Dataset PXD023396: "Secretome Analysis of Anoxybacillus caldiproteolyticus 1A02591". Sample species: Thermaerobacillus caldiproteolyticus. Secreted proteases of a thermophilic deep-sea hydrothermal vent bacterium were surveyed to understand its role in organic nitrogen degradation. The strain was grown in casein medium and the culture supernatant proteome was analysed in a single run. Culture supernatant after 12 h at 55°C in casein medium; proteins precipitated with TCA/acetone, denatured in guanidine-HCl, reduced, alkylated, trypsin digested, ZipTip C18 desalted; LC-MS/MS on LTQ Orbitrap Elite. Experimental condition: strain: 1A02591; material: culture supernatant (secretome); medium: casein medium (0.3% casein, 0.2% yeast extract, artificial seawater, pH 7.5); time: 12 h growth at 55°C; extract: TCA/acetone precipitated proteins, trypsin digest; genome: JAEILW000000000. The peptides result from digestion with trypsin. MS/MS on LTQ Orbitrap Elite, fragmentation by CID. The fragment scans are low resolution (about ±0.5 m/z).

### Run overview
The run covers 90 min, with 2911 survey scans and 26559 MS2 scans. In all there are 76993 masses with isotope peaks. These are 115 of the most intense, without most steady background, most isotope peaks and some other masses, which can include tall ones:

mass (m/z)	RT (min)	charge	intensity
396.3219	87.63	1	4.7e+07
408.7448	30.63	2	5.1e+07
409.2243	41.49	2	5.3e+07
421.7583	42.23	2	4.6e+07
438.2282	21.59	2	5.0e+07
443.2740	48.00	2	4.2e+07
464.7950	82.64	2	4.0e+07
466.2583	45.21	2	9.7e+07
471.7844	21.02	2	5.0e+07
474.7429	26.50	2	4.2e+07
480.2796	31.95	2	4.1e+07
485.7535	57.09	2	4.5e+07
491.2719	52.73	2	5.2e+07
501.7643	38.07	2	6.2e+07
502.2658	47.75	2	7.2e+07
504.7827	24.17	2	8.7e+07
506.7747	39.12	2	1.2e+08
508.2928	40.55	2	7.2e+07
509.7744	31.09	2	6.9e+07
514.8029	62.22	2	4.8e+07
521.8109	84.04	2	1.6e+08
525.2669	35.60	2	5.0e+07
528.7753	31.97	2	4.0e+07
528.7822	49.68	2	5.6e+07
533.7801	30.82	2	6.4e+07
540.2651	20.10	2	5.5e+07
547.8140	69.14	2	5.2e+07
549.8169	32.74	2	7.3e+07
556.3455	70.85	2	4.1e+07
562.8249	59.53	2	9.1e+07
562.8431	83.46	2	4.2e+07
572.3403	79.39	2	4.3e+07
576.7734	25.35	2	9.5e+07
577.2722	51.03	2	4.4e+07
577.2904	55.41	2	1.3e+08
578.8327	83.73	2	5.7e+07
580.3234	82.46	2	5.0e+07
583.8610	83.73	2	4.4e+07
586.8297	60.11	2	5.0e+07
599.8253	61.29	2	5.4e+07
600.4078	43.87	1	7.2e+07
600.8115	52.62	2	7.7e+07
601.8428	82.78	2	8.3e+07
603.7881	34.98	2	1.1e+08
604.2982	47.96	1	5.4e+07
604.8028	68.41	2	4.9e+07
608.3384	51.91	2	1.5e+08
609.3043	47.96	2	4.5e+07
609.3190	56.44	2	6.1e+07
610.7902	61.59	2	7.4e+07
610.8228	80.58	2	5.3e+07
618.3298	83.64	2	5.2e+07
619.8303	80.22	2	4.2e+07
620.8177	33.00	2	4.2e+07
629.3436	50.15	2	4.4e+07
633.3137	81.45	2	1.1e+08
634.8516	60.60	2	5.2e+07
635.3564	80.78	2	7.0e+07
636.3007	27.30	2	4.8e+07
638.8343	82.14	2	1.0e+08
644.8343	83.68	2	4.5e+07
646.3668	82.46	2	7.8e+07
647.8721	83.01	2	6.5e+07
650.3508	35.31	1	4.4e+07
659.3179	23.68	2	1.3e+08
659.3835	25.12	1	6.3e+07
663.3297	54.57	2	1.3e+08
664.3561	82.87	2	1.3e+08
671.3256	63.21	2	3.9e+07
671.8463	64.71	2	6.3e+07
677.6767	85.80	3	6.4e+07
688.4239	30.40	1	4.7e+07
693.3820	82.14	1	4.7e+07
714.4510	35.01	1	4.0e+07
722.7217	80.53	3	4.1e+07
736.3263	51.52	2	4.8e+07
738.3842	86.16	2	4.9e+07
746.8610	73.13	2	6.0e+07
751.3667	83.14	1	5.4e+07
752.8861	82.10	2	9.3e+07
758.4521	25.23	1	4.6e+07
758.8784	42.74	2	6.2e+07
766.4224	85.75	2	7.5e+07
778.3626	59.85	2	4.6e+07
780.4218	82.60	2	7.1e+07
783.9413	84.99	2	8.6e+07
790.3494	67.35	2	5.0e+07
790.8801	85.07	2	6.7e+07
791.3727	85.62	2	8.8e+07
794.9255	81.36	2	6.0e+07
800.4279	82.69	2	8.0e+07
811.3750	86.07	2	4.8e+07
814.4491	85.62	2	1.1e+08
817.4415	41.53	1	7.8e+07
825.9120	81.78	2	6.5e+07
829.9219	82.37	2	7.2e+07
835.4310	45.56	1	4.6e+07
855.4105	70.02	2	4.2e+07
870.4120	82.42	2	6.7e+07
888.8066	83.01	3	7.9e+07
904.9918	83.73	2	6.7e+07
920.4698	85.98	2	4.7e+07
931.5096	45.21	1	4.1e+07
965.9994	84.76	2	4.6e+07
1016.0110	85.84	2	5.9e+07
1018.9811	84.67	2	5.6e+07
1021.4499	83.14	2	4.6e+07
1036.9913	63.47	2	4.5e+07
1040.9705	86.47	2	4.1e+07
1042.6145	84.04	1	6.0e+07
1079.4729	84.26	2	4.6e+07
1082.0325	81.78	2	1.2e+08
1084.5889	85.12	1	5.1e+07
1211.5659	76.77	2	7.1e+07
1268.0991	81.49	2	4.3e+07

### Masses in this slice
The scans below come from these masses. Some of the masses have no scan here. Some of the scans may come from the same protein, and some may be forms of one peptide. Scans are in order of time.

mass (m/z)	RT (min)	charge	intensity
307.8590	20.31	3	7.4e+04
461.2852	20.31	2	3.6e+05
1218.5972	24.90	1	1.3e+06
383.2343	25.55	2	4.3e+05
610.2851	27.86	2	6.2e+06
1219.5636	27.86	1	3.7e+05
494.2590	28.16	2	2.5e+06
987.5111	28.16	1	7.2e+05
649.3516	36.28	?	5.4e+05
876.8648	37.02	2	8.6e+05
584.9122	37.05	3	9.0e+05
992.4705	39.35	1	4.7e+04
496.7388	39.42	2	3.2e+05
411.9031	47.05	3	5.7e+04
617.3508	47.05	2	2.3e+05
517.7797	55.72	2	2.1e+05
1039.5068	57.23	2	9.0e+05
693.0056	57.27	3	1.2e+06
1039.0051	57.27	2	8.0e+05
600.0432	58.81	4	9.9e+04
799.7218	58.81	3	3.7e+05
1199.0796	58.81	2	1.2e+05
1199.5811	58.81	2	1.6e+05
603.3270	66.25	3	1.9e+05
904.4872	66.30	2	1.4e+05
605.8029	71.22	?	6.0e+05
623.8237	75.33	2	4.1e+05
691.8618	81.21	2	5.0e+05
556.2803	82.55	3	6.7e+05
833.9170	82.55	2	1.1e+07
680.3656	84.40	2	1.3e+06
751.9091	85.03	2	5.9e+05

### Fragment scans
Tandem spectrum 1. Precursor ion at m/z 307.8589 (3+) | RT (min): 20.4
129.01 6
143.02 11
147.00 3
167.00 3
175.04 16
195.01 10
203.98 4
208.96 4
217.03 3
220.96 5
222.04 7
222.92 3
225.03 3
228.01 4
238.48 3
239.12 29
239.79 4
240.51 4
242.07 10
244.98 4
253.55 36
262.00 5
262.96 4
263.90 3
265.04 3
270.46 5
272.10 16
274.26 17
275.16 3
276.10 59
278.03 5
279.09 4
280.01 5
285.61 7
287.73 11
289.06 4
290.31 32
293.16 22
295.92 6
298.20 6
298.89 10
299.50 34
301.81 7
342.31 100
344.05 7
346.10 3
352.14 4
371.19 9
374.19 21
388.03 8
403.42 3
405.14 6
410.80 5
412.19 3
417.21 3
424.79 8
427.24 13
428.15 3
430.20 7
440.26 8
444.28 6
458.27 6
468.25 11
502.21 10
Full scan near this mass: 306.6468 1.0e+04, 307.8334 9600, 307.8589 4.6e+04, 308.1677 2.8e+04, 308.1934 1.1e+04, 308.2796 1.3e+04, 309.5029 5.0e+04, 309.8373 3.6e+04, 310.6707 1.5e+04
What it could be:
1) THPGLLKR (confidence 0.85)
Source protein: Transcription termination/antitermination protein NusA (nusA, A0A7W0BXF0, Thermaerobacillus caldiproteolyticus)
Annotated peaks: y1 at 175.04, b2 at 239.12, b5++ at 253.55, y6++ at 342.31, b7++ at 374.19

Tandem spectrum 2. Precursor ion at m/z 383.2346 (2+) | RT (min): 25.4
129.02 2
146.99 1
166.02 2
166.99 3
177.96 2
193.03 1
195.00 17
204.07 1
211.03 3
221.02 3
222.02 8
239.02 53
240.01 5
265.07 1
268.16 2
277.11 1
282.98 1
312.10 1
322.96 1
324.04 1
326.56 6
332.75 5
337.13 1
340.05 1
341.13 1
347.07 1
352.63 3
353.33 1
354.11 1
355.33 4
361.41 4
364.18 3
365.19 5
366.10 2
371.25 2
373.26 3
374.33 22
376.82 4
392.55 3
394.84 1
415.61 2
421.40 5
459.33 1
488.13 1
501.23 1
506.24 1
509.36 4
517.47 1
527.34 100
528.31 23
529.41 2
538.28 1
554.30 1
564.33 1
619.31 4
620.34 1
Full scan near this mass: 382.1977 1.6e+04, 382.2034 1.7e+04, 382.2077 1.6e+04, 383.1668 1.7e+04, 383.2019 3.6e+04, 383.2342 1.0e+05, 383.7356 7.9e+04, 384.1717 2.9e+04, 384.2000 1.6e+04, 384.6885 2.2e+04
What it could be:
1) THPGLLK (confidence 0.95)
Source protein: Transcription termination/antitermination protein NusA (nusA, A0A7W0BXF0, Thermaerobacillus caldiproteolyticus)
Annotated peaks: a2 at 211.03, b2-H2O at 221.02, b2 at 239.02, y6++ at 332.75, y3-H2O at 355.33, a4 at 365.19, y3 at 373.26, precursor-H2O++ at 374.33, y5-H2O at 509.36, y5 at 527.34, y5 isotope at 528.31, b6 at 619.31, b6 isotope at 620.34

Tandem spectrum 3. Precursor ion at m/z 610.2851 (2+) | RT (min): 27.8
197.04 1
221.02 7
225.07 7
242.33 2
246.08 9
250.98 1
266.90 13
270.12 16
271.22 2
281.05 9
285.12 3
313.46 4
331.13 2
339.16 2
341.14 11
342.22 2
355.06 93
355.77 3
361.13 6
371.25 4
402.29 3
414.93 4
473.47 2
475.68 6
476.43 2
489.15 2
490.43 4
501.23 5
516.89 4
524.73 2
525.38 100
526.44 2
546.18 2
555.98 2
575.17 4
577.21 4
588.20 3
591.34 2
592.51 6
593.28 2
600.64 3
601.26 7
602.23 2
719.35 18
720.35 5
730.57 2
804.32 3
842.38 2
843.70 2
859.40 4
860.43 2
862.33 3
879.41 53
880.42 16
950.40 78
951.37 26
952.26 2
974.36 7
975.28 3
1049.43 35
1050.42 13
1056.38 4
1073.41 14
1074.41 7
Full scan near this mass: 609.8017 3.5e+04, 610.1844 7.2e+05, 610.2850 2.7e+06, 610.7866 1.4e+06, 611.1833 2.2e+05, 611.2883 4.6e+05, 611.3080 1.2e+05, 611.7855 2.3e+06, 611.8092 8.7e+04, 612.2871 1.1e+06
What it could be:
1) AVVAC[Carbamidomethyl]NDEDVK (confidence 0.99)
Source protein: N-acetylmuramoyl-L-alanine amidase (HNR31_001190, A0A7W0BYC2, Thermaerobacillus caldiproteolyticus)
Annotated peaks: y2 at 246.08, b3 at 270.12, b4 at 341.14, y3 at 361.13, y8++ at 475.68, b5 at 501.23, y9++ at 525.38, y5-NH3 at 588.20, precursor-H2O++ at 601.26, y6 at 719.35, y6 isotope at 720.35, b8-NH3 at 842.38, b8 at 859.40, b8 isotope at 860.43, y7-NH3 at 862.33, y7 at 879.41, y7 isotope at 880.42, y8 at 950.40, y8 isotope at 951.37, b9 at 974.36, b9 isotope at 975.28, y9 at 1049.43, y9 isotope at 1050.42, b10-NH3 at 1056.38, b10 at 1073.41, b10 isotope at 1074.41

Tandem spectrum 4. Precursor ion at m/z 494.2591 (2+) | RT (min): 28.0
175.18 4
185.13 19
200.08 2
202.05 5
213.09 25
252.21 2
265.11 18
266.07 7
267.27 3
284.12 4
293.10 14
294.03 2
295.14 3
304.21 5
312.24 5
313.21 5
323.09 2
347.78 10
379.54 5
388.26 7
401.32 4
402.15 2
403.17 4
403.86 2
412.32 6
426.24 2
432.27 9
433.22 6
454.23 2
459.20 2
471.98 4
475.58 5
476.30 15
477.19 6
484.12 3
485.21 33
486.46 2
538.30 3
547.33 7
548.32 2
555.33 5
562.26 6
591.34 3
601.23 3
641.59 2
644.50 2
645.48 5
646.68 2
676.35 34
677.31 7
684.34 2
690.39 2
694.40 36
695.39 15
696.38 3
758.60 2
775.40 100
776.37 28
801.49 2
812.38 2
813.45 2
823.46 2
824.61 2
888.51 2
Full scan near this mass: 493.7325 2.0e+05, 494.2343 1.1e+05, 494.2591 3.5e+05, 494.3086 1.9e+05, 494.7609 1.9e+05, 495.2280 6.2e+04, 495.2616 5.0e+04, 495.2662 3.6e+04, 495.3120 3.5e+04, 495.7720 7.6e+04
What it could be:
1) VIVNEEER (confidence 0.99)
Source protein: Transcription termination/antitermination protein NusA (nusA, A0A7W0BXF0, Thermaerobacillus caldiproteolyticus)
Annotated peaks: y1 at 175.18, a2 at 185.13, b2 at 213.09, y2 at 304.21, b3 at 312.24, b4 at 426.24, y3 at 433.22, precursor-H2O++ at 485.21, b5-NH3 at 538.30, b5 at 555.33, y4 at 562.26, y5 at 676.35, y5 isotope at 677.31, b6 at 684.34, y6 at 775.40, y6 isotope at 776.37, b7 at 813.45, y7 at 888.51

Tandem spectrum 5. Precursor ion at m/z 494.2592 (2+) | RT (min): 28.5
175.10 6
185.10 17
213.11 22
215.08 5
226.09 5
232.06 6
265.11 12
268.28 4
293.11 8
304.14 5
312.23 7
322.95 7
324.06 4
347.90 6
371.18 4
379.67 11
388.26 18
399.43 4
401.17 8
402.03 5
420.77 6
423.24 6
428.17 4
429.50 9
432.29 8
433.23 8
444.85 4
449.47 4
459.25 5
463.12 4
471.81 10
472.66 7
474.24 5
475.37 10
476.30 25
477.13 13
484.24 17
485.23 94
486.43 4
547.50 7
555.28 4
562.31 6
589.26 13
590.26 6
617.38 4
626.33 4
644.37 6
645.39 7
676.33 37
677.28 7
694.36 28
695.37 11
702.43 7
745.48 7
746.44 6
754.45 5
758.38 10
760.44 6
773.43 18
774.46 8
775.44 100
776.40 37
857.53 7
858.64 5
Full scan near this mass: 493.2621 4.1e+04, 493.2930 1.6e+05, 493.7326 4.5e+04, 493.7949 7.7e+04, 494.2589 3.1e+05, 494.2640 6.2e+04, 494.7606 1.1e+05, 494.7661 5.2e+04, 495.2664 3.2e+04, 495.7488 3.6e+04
Same precursor as scan 4. Shared peaks include that scan's b2, b3, b5, y1, y2, y4, y5 and y6.
What it could be:
1) VIVNEEER (confidence 0.99)
Source protein: Transcription termination/antitermination protein NusA (nusA, A0A7W0BXF0, Thermaerobacillus caldiproteolyticus)
Annotated peaks: y1 at 175.10, a2 at 185.10, b2 at 213.11, y2 at 304.14, b3 at 312.23, y6++ at 388.26, precursor-H2O++ at 485.23, b5 at 555.28, y4 at 562.31, y5 at 676.33, y5 isotope at 677.28, y6-NH3 at 758.38, y6 at 775.44, y6 isotope at 776.40

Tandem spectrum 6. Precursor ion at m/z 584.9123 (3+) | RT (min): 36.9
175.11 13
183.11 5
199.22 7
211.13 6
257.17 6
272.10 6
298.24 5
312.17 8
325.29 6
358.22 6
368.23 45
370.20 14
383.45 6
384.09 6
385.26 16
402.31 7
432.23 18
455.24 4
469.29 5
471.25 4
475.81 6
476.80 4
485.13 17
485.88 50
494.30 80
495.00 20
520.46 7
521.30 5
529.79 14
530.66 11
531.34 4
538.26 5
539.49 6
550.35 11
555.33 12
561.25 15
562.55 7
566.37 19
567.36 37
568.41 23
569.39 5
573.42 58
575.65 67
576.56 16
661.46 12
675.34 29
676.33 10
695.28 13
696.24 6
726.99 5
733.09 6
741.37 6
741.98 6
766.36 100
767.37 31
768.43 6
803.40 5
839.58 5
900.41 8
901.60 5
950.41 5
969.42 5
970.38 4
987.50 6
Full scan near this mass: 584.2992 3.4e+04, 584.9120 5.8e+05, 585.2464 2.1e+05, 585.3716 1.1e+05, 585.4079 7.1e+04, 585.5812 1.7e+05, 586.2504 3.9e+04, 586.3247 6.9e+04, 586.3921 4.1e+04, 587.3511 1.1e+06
What it could be:
1) SHC[Carbamidomethyl]FYAPSQNEC[Carbamidomethyl]PR (confidence 0.99)
Source protein: N-acetylmuramoyl-L-alanine amidase (HNR31_001190, A0A7W0BYC2, Thermaerobacillus caldiproteolyticus)
Annotated peaks: y1 at 175.11, y2 at 272.10, b3 at 385.26, y3 at 432.23, b8++ at 475.81, y8++ at 494.30, y9++ at 529.79, y4 at 561.25, b11++ at 661.46, y5 at 675.34, y5 isotope at 676.33, b5 at 695.28, b5 isotope at 696.24, b12++ at 741.37, b6 at 766.36, b6 isotope at 767.37, y6 at 803.40, b8 at 950.41, y8-H2O at 969.42, y8 at 987.50

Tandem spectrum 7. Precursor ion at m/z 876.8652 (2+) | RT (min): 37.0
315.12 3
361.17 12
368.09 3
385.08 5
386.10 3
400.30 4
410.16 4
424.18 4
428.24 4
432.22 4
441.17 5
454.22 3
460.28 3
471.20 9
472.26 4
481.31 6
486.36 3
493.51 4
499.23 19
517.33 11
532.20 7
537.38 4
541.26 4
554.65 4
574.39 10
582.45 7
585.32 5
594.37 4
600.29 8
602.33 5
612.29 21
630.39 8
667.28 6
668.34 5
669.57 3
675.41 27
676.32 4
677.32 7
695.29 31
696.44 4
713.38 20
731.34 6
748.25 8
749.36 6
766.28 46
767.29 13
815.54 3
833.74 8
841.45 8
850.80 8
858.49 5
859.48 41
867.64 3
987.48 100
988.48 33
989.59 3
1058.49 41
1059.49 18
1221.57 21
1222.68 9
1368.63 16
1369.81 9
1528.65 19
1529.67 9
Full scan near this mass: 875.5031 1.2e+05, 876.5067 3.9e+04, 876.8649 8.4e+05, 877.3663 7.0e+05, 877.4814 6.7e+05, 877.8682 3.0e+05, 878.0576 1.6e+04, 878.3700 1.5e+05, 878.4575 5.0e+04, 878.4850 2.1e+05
The same neutral mass as scan 6, at another charge and at about the same time. Shared peaks include scan 6's b3, b5, b6, y3, y5 and y8.
What it could be:
1) SHC[Carbamidomethyl]FYAPSQNEC[Carbamidomethyl]PR (confidence 0.99)
Source protein: N-acetylmuramoyl-L-alanine amidase (HNR31_001190, A0A7W0BYC2, Thermaerobacillus caldiproteolyticus)
Annotated peaks: b3-NH3 at 368.09, b3 at 385.08, y3 at 432.22, b4 at 532.20, y10-H2O++ at 602.33, a5 at 667.28, y5 at 675.41, y5 isotope at 676.32, b5-H2O at 677.32, b5 at 695.29, b5 isotope at 696.44, b6-H2O at 748.25, b6 at 766.28, b6 isotope at 767.29, y8 at 987.48, y8 isotope at 988.48, y9 at 1058.49, y9 isotope at 1059.49, y10 at 1221.57, y10 isotope at 1222.68, y11 at 1368.63, y11 isotope at 1369.81, y12 at 1528.65, y12 isotope at 1529.67

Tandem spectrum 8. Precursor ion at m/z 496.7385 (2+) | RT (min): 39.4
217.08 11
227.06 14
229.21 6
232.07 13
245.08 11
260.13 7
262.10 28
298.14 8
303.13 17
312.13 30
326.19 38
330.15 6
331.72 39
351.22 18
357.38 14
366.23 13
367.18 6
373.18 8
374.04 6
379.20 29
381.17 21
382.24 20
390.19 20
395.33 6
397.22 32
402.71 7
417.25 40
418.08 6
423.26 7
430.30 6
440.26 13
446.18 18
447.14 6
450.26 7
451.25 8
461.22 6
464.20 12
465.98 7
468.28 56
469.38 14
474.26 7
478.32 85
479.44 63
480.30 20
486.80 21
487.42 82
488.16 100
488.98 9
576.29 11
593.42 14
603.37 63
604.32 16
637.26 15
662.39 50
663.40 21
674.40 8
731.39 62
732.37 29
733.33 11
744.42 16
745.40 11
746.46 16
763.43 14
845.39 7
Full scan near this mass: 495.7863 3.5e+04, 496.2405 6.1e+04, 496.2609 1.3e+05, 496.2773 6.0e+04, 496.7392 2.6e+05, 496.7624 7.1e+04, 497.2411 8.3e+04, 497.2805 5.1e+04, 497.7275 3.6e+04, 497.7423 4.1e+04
What it could be:
1) FNQWNAGR (confidence 0.99)
Source protein: N-acetylmuramoyl-L-alanine amidase (HNR31_001190, A0A7W0BYC2, Thermaerobacillus caldiproteolyticus)
Annotated peaks: y2 at 232.07, b2-NH3 at 245.08, b2 at 262.10, y3 at 303.13, y6++ at 366.23, b3-NH3 at 373.18, b3 at 390.19, y4 at 417.25, y4 isotope at 418.08, y7++ at 423.26, precursor-H2O++ at 487.42, b4 at 576.29, y5 at 603.37, y5 isotope at 604.32, y6 at 731.39, y6 isotope at 732.37, b6-NH3 at 744.42, y7 at 845.39

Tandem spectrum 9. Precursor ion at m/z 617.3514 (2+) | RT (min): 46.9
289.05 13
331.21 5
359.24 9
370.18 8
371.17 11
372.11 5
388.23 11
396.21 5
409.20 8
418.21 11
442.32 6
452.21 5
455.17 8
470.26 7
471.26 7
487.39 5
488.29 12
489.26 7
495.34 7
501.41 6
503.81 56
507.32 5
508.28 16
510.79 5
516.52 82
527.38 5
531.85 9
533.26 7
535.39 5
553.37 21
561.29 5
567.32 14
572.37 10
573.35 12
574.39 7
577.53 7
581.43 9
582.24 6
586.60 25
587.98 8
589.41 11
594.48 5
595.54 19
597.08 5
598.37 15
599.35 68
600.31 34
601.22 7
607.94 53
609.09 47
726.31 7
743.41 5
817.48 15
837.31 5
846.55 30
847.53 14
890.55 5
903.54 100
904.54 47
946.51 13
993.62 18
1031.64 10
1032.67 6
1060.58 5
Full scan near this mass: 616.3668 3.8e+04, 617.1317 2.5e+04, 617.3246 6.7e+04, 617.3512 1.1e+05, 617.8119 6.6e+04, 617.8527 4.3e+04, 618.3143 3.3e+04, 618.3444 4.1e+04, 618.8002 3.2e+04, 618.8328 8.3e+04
What it could be:
1) TTKGPQIFVSR (confidence 0.99)
Source protein: Transcription termination/antitermination protein NusA (nusA, A0A7W0BXF0, Thermaerobacillus caldiproteolyticus)
Annotated peaks: b3 at 331.21, b4-H2O at 370.18, b4-NH3 at 371.17, b4 at 388.23, y4 at 508.28, y9++ at 516.52, precursor-H2O++ at 607.94, b7 at 726.31, y7 at 846.55, y7 isotope at 847.53, y8 at 903.54, y8 isotope at 904.54, y9 at 1031.64, y9 isotope at 1032.67

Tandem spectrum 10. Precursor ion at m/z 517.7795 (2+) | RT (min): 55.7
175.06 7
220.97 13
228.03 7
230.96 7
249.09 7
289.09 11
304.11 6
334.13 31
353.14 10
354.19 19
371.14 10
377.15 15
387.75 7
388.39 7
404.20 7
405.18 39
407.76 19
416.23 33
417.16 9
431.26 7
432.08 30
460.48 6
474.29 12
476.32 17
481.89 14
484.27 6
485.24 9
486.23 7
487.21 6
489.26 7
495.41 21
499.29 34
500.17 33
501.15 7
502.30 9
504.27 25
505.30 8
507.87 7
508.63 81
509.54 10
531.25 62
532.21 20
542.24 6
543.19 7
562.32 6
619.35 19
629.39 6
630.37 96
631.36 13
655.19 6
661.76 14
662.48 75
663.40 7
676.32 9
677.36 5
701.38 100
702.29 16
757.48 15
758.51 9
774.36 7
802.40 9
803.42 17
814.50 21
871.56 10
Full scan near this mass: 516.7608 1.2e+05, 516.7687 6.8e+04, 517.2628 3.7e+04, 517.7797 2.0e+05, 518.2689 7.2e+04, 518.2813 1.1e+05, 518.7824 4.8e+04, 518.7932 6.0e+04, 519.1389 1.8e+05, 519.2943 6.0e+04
What it could be:
1) YGLAVDPTAK (confidence 0.99)
Source protein: Simple sugar transport system ATP-binding protein (HNR31_003372, A0A7V9Z9P7, Thermaerobacillus caldiproteolyticus)
Annotated peaks: b2 at 220.97, b3 at 334.13, a4 at 377.15, b4 at 405.18, y8++ at 407.76, y4 at 416.23, y4 isotope at 417.16, a5 at 476.32, b5 at 504.27, b5 isotope at 505.30, precursor-H2O++ at 508.63, y5 at 531.25, y5 isotope at 532.21, b6 at 619.35, y6 at 630.37, y6 isotope at 631.36, y7 at 701.38, y7 isotope at 702.29, y8 at 814.50, y9 at 871.56

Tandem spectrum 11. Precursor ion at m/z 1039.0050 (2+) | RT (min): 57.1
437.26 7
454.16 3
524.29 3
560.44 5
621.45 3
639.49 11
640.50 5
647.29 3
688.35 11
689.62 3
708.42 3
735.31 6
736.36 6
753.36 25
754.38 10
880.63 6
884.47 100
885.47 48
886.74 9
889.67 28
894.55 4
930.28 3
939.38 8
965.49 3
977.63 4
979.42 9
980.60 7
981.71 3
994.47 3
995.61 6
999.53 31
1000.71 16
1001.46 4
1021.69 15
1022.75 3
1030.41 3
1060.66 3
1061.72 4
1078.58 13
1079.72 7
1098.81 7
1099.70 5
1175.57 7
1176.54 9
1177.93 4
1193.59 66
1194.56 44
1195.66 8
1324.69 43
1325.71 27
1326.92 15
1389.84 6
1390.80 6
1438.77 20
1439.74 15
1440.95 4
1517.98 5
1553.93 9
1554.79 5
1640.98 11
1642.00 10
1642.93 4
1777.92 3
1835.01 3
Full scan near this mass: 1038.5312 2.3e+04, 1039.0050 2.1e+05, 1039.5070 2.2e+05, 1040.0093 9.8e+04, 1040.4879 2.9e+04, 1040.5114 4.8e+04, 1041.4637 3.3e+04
What it could be:
1) ISVHSDNPEVDPVGAC[Carbamidomethyl]VGPK (confidence 0.99)
Source protein: Transcription termination/antitermination protein NusA (nusA, A0A7W0BXF0, Thermaerobacillus caldiproteolyticus)
Annotated peaks: b4 at 437.26, b5 at 524.29, y5 at 560.44, b6-H2O at 621.45, b6 at 639.49, b6 isotope at 640.50, y7 at 688.35, b7-H2O at 735.31, b7-NH3 at 736.36, b7 at 753.36, b7 isotope at 754.38, y9 at 884.47, y9 isotope at 885.47, y17++ at 889.67, y18++ at 939.38, b9 at 979.42, b9 isotope at 980.60, y10 at 999.53, y10 isotope at 1000.71, b10-H2O at 1060.66, b10 at 1078.58, b10 isotope at 1079.72, b11-H2O at 1175.57, b11-NH3 at 1176.54, b11 at 1193.59, b11 isotope at 1194.56, y13 at 1324.69, y13 isotope at 1325.71, b13 at 1389.84, b13 isotope at 1390.80, y14 at 1438.77, y14 isotope at 1439.74, y15 at 1553.93, y15 isotope at 1554.79, y16 at 1640.98, y16 isotope at 1642.00, y17 at 1777.92

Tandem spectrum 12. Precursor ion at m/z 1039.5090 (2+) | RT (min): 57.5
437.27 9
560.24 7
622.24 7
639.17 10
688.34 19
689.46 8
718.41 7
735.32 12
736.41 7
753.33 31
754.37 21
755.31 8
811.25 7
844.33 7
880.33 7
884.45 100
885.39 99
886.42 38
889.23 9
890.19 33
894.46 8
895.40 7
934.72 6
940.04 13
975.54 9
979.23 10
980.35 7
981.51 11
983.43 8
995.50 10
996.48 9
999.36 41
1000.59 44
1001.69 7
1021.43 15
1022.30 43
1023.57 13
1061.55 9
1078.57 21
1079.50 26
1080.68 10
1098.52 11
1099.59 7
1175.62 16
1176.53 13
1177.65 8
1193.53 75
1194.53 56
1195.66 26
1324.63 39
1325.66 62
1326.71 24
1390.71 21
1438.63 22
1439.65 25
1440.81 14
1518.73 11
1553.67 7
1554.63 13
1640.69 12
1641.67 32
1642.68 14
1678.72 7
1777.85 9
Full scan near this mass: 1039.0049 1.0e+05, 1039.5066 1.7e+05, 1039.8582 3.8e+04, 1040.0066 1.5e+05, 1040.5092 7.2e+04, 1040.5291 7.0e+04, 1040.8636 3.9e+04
Against scan 11, this peptide measures about 1.01 Da heavier. Shared peaks include scan 11's b4, b6, y5, y7, y9, y10 and y13.
What it could be:
1) ISVHSDN[Deamidated]PEVDPVGAC[Carbamidomethyl]VGPK (confidence 0.80)
2) ISVHSDNPEVDPVGAC[Carbamidomethyl]VGPK via the M+1 peak (confidence 0.10)
A deamidated peptide is hard to tell from a heavier isotope of the unmodified one.
Source protein: Transcription termination/antitermination protein NusA (nusA, A0A7W0BXF0, Thermaerobacillus caldiproteolyticus)
Annotated peaks (first sequence): b4 at 437.27, y5 at 560.24, b6-NH3 at 622.24, b6 at 639.17, y7 at 688.34, y7 isotope at 689.46, b7 at 754.37, b7 isotope at 755.31, y9 at 884.45, y17++ at 890.19, y10-H2O at 981.51, y19++ at 983.43, y10 at 999.36, b10-H2O at 1061.55, b10 at 1079.50, b10 isotope at 1080.68, y11 at 1098.52, y11 isotope at 1099.59, y13 at 1324.63, b13 at 1390.71, y14 at 1439.65, y14 isotope at 1440.81, b15 at 1518.73, y15 at 1554.63, y16 at 1641.67, y16 isotope at 1642.68, b16 at 1678.72, b17 at 1777.85

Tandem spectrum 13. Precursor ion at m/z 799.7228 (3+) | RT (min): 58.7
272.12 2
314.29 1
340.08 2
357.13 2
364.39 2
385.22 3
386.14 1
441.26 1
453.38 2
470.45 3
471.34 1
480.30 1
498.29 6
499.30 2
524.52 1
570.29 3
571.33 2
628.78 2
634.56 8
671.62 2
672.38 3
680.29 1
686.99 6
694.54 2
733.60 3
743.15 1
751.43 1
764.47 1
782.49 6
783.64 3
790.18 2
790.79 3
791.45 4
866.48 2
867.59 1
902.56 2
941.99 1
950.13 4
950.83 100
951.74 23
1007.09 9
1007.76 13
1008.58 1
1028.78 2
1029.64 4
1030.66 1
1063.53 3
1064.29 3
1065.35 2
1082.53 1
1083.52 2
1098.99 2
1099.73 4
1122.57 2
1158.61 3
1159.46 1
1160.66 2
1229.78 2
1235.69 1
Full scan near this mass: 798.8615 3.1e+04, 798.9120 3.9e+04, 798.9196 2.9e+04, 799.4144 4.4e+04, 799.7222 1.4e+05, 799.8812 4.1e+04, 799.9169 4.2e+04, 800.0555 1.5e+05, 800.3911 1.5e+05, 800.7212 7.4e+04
What it could be:
1) AEALLPASEQMPNETYKPHDR (confidence 0.90)
Source protein: Transcription termination/antitermination protein NusA (nusA, A0A7W0BXF0, Thermaerobacillus caldiproteolyticus)
Annotated peaks: b4 at 385.22, b5 at 498.29, b5 isotope at 499.30, y10++ at 628.78, y11++ at 694.54, y16++ at 950.83, y17++ at 1007.09, y18++ at 1063.53

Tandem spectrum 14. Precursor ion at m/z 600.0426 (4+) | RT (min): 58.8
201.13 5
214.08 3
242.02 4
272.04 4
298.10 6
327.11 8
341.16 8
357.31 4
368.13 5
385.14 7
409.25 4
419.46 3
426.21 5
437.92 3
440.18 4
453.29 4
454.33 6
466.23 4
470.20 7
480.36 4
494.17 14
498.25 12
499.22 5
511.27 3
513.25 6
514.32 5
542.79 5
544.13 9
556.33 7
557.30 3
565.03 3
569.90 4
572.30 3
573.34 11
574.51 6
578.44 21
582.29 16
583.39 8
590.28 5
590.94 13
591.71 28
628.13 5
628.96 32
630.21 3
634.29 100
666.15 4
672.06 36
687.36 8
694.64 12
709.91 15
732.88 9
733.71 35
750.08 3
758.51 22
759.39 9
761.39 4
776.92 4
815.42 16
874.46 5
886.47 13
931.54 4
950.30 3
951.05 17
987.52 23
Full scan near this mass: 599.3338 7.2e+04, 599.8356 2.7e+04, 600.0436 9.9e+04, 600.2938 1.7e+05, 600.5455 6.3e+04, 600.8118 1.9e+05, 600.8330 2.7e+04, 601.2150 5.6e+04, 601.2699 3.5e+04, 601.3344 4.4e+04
Same neutral mass as scan 13, in a different charge state and at about the same time. Shared peaks include scan 13's b4, b5, y10++ and y11++.
What it could be:
1) AEALLPASEQMPNETYKPHDR (confidence 0.99)
Source protein: Transcription termination/antitermination protein NusA (nusA, A0A7W0BXF0, Thermaerobacillus caldiproteolyticus)
Annotated peaks: b2 at 201.13, b4 at 385.14, y3-H2O at 409.25, b5-H2O at 480.36, b5 at 498.25, b5 isotope at 499.22, y10++ at 628.96, y16+++ at 634.29, y17+++ at 672.06, y11++ at 694.64, y12++ at 758.51, y6 at 815.42

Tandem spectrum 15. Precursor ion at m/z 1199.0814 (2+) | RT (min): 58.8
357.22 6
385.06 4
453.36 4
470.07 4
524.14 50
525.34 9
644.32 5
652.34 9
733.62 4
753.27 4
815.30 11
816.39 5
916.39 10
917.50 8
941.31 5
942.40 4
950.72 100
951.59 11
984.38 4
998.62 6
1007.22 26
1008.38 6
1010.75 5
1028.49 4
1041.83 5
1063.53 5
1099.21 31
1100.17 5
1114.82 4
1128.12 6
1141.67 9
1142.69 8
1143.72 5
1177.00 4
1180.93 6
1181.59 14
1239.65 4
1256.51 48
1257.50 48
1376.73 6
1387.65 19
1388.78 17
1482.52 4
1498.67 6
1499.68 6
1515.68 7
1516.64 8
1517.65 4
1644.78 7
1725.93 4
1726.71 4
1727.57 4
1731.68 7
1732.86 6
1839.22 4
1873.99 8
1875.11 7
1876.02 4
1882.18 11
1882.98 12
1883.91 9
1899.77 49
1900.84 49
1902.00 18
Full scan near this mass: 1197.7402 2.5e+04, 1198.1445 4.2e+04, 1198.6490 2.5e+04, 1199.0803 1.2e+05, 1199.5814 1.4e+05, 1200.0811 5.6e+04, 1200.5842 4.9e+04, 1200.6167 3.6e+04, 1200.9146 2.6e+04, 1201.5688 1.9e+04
Same neutral mass as scan 13, in a different charge state and at about the same time. Recurring here: scan 13's b4, y16++, y17++ and y18++.
What it could be:
1) AEALLPASEQMPNETYKPHDR (confidence 0.99)
Source protein: Transcription termination/antitermination protein NusA (nusA, A0A7W0BXF0, Thermaerobacillus caldiproteolyticus)
Annotated peaks: a4 at 357.22, b4 at 385.06, y4 at 524.14, y5 at 652.34, b8 at 753.27, y6 at 815.30, y6 isotope at 816.39, y7 at 916.39, y7 isotope at 917.50, y16++ at 950.72, y17++ at 1007.22, y8-NH3 at 1028.49, y18++ at 1063.53, y19++ at 1099.21, y10-NH3 at 1239.65, y10 at 1256.51, y10 isotope at 1257.50, y11 at 1387.65, y11 isotope at 1388.78, y12-NH3 at 1498.67, y12-NH3 isotope at 1499.68, y12 at 1515.68, y13 at 1644.78, y14 at 1731.68, y14 isotope at 1732.86, y16 at 1899.77, y16 isotope at 1900.84

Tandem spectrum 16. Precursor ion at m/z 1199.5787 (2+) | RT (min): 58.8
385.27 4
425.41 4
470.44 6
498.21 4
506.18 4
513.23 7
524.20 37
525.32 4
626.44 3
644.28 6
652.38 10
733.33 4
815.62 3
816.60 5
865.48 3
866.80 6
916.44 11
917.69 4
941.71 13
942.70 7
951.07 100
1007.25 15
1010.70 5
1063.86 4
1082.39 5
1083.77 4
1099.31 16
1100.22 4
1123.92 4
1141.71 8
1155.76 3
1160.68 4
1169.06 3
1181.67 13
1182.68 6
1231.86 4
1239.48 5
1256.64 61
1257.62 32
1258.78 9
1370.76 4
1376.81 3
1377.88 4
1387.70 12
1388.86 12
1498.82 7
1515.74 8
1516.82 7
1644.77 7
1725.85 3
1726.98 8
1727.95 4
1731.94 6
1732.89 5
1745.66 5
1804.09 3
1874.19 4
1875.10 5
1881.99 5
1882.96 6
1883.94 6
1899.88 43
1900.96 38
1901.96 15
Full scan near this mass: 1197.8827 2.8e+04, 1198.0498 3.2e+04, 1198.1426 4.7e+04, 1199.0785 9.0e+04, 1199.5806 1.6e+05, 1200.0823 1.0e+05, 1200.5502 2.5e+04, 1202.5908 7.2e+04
What it could be:
1) AEALLPASEQMPNETYKPHDR via the M+1 peak (confidence 0.99)
Source protein: Transcription termination/antitermination protein NusA (nusA, A0A7W0BXF0, Thermaerobacillus caldiproteolyticus)
Annotated peaks: b4 at 385.27, a5 at 470.44, b5 at 498.21, y4-H2O at 506.18, y4 at 524.20, y4 isotope at 525.32, y5 at 652.38, b9-NH3 at 865.48, y7 at 916.44, y16-H2O++ at 941.71, y17++ at 1007.25, y19++ at 1099.31, y10 at 1256.64, y10 isotope at 1257.62, y11 at 1387.70, y11 isotope at 1388.86, y12 at 1515.74, y12 isotope at 1516.82, y13 at 1644.77, y14 at 1731.94, y14 isotope at 1732.89, y16-H2O at 1881.99, y16 at 1899.88, y16 isotope at 1900.96

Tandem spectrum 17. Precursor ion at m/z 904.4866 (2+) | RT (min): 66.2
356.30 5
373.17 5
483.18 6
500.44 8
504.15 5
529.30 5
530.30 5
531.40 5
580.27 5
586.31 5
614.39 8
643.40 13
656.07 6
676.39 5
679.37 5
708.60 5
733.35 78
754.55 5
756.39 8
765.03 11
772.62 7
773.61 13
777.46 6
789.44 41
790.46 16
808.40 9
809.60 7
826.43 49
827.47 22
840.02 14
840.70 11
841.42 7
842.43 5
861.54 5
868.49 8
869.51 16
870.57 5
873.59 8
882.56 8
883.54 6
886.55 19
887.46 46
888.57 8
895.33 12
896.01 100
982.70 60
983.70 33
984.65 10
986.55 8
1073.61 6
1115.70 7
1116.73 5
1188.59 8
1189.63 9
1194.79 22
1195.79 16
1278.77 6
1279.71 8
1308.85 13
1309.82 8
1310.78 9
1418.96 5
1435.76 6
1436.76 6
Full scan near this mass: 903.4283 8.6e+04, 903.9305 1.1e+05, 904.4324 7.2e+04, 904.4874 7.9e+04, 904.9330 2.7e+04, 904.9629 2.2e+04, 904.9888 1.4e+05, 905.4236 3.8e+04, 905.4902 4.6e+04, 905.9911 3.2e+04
What it could be:
1) EVDRNPDLLIAAQPTR (confidence 0.99)
Source protein: Simple sugar transport system ATP-binding protein (HNR31_003372, A0A7V9Z9P7, Thermaerobacillus caldiproteolyticus)
Annotated peaks: y3-NH3 at 356.30, y3 at 373.17, b4 at 500.44, a5 at 586.31, b5 at 614.39, y6 at 643.40, y13++ at 733.35, y7 at 756.39, b7-H2O at 808.40, b7 at 826.43, b7 isotope at 827.47, y15++ at 840.02, y8 at 869.51, y8 isotope at 870.57, precursor-H2O++ at 895.33, y9 at 982.70, y9 isotope at 983.70, y11 at 1194.79, y11 isotope at 1195.79, y12 at 1308.85, y12 isotope at 1309.82, b13 at 1435.76, b13 isotope at 1436.76

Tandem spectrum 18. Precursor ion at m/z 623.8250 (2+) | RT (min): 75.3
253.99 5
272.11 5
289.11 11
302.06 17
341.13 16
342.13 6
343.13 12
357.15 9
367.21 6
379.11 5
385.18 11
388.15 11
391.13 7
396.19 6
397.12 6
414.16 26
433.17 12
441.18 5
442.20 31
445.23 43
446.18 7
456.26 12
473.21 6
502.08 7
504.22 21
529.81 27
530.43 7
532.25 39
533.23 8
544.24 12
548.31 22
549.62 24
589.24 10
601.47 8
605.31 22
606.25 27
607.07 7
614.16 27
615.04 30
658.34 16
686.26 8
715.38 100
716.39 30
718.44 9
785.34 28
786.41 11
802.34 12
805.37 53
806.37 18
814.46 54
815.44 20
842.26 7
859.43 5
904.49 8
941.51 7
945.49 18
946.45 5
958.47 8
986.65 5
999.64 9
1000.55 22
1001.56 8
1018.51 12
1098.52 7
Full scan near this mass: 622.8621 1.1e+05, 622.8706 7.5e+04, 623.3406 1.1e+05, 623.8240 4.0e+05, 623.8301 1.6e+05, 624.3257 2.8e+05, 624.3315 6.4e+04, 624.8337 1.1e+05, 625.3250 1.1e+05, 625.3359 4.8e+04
What it could be:
1) GMLMVGNVGVNR (confidence 0.99)
Source protein: N-acetylmuramoyl-L-alanine amidase (HNR31_001190, A0A7W0BYC2, Thermaerobacillus caldiproteolyticus)
Annotated peaks: y2-NH3 at 272.11, y2 at 289.11, b3 at 302.06, y3 at 388.15, b4 at 433.17, y4 at 445.23, y4 isotope at 446.18, y9++ at 473.21, a5 at 504.22, y10++ at 529.81, b5 at 532.25, b5 isotope at 533.23, y5 at 544.24, b6 at 589.24, precursor-H2O++ at 615.04, y6 at 658.34, b7-NH3 at 686.26, y7 at 715.38, y7 isotope at 716.39, b8-NH3 at 785.34, b8-NH3 isotope at 786.41, b8 at 802.34, y8 at 814.46, y8 isotope at 815.44, b9 at 859.43, b10-NH3 at 941.51, y9 at 945.49, y9 isotope at 946.45, b10 at 958.47

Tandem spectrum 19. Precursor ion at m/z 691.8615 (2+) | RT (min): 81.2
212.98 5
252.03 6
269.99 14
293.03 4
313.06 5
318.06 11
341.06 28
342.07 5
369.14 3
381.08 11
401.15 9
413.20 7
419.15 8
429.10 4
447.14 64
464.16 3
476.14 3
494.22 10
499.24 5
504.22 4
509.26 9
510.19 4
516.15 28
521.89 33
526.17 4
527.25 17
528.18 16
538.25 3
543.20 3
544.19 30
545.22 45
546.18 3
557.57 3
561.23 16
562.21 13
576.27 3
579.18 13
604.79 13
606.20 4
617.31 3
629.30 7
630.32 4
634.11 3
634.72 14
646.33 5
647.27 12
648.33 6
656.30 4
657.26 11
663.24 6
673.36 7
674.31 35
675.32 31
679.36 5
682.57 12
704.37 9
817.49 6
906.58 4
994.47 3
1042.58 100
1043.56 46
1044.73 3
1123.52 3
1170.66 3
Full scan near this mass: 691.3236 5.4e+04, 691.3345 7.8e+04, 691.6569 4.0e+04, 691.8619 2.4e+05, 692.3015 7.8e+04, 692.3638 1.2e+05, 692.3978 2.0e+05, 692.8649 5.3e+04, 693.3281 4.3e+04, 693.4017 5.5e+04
What it could be: unassigned

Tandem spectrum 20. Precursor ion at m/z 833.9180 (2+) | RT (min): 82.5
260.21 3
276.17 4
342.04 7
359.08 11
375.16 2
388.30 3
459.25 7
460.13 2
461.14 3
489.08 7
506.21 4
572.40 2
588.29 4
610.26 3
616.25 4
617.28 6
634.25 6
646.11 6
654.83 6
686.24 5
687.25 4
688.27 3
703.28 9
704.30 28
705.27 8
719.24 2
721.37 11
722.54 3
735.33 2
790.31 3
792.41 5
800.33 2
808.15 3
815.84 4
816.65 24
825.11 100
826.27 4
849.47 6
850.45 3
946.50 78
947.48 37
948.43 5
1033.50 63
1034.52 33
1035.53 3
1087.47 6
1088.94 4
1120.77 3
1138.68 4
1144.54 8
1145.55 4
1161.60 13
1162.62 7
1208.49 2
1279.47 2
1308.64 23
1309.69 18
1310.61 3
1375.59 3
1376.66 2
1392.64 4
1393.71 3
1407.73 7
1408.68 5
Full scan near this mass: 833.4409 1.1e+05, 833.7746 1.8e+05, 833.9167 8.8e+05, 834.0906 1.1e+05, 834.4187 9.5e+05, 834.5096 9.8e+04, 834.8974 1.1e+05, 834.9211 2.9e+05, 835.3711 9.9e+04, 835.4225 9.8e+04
What it could be:
1) QMVFQSPGGFEAIQK (confidence 0.99)
Source protein: N-acetylmuramoyl-L-alanine amidase (HNR31_001190, A0A7W0BYC2, Thermaerobacillus caldiproteolyticus)
Annotated peaks: b2 at 260.21, b3-NH3 at 342.04, b3 at 359.08, y3 at 388.30, y4 at 459.25, y4 isotope at 460.13, b4 at 506.21, y5 at 588.29, b5-H2O at 616.25, b5-NH3 at 617.28, b5 at 634.25, y12++ at 654.83, b6-H2O at 703.28, b6-NH3 at 704.30, b6-NH3 isotope at 705.27, b6 at 721.37, b6 isotope at 722.54, y6 at 735.33, y7 at 792.41, b7-H2O at 800.33, precursor-H2O++ at 825.11, y8 at 849.47, y8 isotope at 850.45, y9 at 946.50, y9 isotope at 947.48, y10 at 1033.50, y10 isotope at 1034.52, y11-NH3 at 1144.54, y11-NH3 isotope at 1145.55, y11 at 1161.60, y11 isotope at 1162.62, b11 at 1208.49, b12 at 1279.47, y12 at 1308.64, y12 isotope at 1309.69, b13-NH3 at 1375.59, b13-NH3 isotope at 1376.66, b13 at 1392.64, b13 isotope at 1393.71, y13 at 1407.73, y13 isotope at 1408.68

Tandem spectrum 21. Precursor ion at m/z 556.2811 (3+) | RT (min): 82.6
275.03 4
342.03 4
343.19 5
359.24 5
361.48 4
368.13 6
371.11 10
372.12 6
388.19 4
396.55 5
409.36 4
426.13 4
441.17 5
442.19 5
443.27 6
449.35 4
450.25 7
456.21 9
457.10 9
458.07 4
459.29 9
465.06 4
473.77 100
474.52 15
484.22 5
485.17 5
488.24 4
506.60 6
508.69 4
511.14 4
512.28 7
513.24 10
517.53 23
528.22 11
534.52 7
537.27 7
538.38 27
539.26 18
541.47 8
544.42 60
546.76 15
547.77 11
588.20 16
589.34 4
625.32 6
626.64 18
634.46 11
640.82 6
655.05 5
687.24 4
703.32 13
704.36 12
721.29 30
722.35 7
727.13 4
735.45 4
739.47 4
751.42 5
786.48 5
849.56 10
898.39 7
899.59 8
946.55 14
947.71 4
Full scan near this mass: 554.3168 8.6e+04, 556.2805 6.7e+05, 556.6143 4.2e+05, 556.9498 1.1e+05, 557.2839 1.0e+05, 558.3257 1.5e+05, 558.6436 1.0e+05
Same neutral mass as scan 20, at another charge and at about the same time. Shared peaks include that scan's b5, b6, y4, y5, y6, y8, y9 and y12++.
What it could be:
1) QMVFQSPGGFEAIQK (confidence 0.99)
Source protein: N-acetylmuramoyl-L-alanine amidase (HNR31_001190, A0A7W0BYC2, Thermaerobacillus caldiproteolyticus)
Annotated peaks: b3 at 359.24, y4 at 459.29, y9++ at 473.77, b4-H2O at 488.24, y10++ at 517.53, y5 at 588.20, y5 isotope at 589.34, b5 at 634.46, y12++ at 655.05, b6-H2O at 703.32, b6 at 721.29, b6 isotope at 722.35, y6 at 735.45, y8 at 849.56, y9 at 946.55, y9 isotope at 947.71

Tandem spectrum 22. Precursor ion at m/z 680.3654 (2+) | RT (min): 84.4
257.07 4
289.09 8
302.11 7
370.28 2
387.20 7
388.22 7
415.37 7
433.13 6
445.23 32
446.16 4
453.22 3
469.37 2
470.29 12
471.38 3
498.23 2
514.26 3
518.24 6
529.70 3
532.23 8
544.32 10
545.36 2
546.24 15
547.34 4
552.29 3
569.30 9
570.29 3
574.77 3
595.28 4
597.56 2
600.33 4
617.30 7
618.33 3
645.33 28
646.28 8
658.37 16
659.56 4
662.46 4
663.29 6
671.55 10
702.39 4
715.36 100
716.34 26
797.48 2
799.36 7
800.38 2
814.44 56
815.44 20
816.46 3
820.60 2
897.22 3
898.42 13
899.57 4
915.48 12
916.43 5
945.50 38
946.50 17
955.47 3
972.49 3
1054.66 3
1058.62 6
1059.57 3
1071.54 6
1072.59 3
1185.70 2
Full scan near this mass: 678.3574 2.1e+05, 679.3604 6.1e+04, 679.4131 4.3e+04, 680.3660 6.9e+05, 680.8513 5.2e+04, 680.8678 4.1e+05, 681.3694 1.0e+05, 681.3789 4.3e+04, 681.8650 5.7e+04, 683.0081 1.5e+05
Relative to scan 18, this peptide measures about 113.08 Da heavier. The peaks in common include scan 18's y2, y3, y4, y5, y6, y7, y8 and y9. Shifted by that mass: that scan's b3 to 415.37 (b4 here), b4 to 546.24 (b5 here), b5 to 645.33 (b6 here), b6 to 702.39 (b7 here), b8 to 915.48 (b9 here).
What it could be:
1) LGMLMVGNVGVNR (confidence 0.99)
Source protein: N-acetylmuramoyl-L-alanine amidase (HNR31_001190, A0A7W0BYC2, Thermaerobacillus caldiproteolyticus)
Annotated peaks: y2 at 289.09, b3 at 302.11, y3-H2O at 370.28, a4 at 387.20, y3 at 388.22, b4 at 415.37, y4 at 445.23, y4 isotope at 446.16, a5 at 518.24, y5 at 544.32, y5 isotope at 545.36, b5 at 546.24, b5 isotope at 547.34, y11++ at 595.28, a6 at 617.30, b6 at 645.33, b6 isotope at 646.28, y6 at 658.37, y6 isotope at 659.56, precursor-H2O++ at 671.55, b7 at 702.39, y7 at 715.36, y7 isotope at 716.34, y8-NH3 at 797.48, b8-NH3 at 799.36, b8-NH3 isotope at 800.38, y8 at 814.44, y8 isotope at 815.44, b9-NH3 at 898.42, b9-NH3 isotope at 899.57, b9 at 915.48, b9 isotope at 916.43, y9 at 945.50, y9 isotope at 946.50, b10-NH3 at 955.47, b10 at 972.49, y10 at 1058.62, y10 isotope at 1059.57, b11 at 1071.54, b11 isotope at 1072.59, b12 at 1185.70

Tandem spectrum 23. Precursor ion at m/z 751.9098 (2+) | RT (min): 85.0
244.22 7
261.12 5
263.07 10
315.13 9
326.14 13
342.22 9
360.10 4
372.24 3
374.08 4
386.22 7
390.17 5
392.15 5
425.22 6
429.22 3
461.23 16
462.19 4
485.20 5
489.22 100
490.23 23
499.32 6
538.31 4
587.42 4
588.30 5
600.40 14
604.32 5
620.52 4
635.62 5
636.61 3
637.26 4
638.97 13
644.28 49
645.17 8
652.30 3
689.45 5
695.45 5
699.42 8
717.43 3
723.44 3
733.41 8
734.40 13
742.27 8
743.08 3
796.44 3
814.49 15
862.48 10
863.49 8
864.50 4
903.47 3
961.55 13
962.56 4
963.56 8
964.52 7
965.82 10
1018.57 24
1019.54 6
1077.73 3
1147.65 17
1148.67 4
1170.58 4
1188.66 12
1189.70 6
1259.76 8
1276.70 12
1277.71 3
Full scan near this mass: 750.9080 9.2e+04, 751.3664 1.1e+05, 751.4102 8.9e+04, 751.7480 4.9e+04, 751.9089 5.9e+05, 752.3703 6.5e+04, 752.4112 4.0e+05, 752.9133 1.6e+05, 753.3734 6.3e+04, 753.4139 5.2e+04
What it could be:
1) LLEEGFDVTIAAPK (confidence 0.99)
Source protein: Protease I (HNR31_001652, A0A7W0BXT6, Thermaerobacillus caldiproteolyticus)
Annotated peaks: y2 at 244.22, y3 at 315.13, y4 at 386.22, b4 at 485.20, y5 at 499.32, y6 at 600.40, y12++ at 638.97, b6 at 689.45, y13++ at 695.45, y7 at 699.42, y8-H2O at 796.44, y8 at 814.49, b8 at 903.47, y9 at 961.55, y9 isotope at 962.56, y10 at 1018.57, y10 isotope at 1019.54, y11 at 1147.65, y11 isotope at 1148.67, b11-H2O at 1170.58, b11 at 1188.66, b11 isotope at 1189.70, b12 at 1259.76, y12 at 1276.70, y12 isotope at 1277.71

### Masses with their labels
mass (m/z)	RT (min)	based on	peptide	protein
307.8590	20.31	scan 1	THPGLLKR	nusA
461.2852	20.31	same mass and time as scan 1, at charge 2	THPGLLKR	nusA
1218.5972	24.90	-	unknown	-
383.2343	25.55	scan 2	THPGLLK	nusA
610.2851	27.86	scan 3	AVVAC[Carbamidomethyl]NDEDVK	N-acetylmuramoyl-L-alanine amidase (A0A7W0BYC2)
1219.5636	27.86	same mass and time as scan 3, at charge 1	AVVAC[Carbamidomethyl]NDEDVK	N-acetylmuramoyl-L-alanine amidase (A0A7W0BYC2)
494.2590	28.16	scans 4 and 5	VIVNEEER	nusA
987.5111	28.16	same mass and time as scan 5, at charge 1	VIVNEEER	nusA
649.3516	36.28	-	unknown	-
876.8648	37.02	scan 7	SHC[Carbamidomethyl]FYAPSQNEC[Carbamidomethyl]PR	N-acetylmuramoyl-L-alanine amidase (A0A7W0BYC2)
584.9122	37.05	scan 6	SHC[Carbamidomethyl]FYAPSQNEC[Carbamidomethyl]PR	N-acetylmuramoyl-L-alanine amidase (A0A7W0BYC2)
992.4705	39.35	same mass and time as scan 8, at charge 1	FNQWNAGR	N-acetylmuramoyl-L-alanine amidase (A0A7W0BYC2)
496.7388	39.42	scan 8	FNQWNAGR	N-acetylmuramoyl-L-alanine amidase (A0A7W0BYC2)
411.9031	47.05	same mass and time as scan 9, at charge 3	TTKGPQIFVSR	nusA
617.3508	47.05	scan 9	TTKGPQIFVSR	nusA
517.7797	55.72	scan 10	YGLAVDPTAK	Simple sugar transport system ATP-binding protein (A0A7V9Z9P7)
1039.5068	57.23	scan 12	ISVHSDN[Deamidated]PEVDPVGAC[Carbamidomethyl]VGPK (uncertain)	nusA
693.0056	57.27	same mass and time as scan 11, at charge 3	ISVHSDNPEVDPVGAC[Carbamidomethyl]VGPK	nusA
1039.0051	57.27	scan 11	ISVHSDNPEVDPVGAC[Carbamidomethyl]VGPK	nusA
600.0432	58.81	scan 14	AEALLPASEQMPNETYKPHDR	nusA
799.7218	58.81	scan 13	AEALLPASEQMPNETYKPHDR	nusA
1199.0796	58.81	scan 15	AEALLPASEQMPNETYKPHDR	nusA
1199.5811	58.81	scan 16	AEALLPASEQMPNETYKPHDR via the M+1 peak	nusA
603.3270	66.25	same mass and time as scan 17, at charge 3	EVDRNPDLLIAAQPTR	Simple sugar transport system ATP-binding protein (A0A7V9Z9P7)
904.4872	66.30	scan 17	EVDRNPDLLIAAQPTR	Simple sugar transport system ATP-binding protein (A0A7V9Z9P7)
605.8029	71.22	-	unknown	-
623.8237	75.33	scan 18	GMLMVGNVGVNR	N-acetylmuramoyl-L-alanine amidase (A0A7W0BYC2)
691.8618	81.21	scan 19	unknown	-
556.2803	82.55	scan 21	QMVFQSPGGFEAIQK	N-acetylmuramoyl-L-alanine amidase (A0A7W0BYC2)
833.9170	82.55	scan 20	QMVFQSPGGFEAIQK	N-acetylmuramoyl-L-alanine amidase (A0A7W0BYC2)
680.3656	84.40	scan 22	LGMLMVGNVGVNR	N-acetylmuramoyl-L-alanine amidase (A0A7W0BYC2)
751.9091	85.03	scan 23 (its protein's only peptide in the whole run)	LLEEGFDVTIAAPK	Protease I (A0A7W0BXT6) (rests on one peptide)

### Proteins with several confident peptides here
- Scans 1, 2, 4, 5, 9, 11, 12, 13, 14, 15 and 16: 6 peptides of Transcription termination/antitermination protein NusA (nusA, A0A7W0BXF0, Thermaerobacillus caldiproteolyticus). These scans cover residues 157-177, 188-206, 235-254 and 295-302 of its 381 residues.
- Scans 3, 6, 7, 8, 18, 20, 21 and 22: 6 peptides of N-acetylmuramoyl-L-alanine amidase (HNR31_001190, A0A7W0BYC2, Thermaerobacillus caldiproteolyticus). These scans cover residues 2-12, 28-40, 56-70, 115-122 and 125-138 of its 140 residues.
- Scans 10 and 17: 2 peptides of Simple sugar transport system ATP-binding protein (HNR31_003372, A0A7V9Z9P7, Thermaerobacillus caldiproteolyticus). These scans cover residues 128-137 and 415-430 of its 508 residues.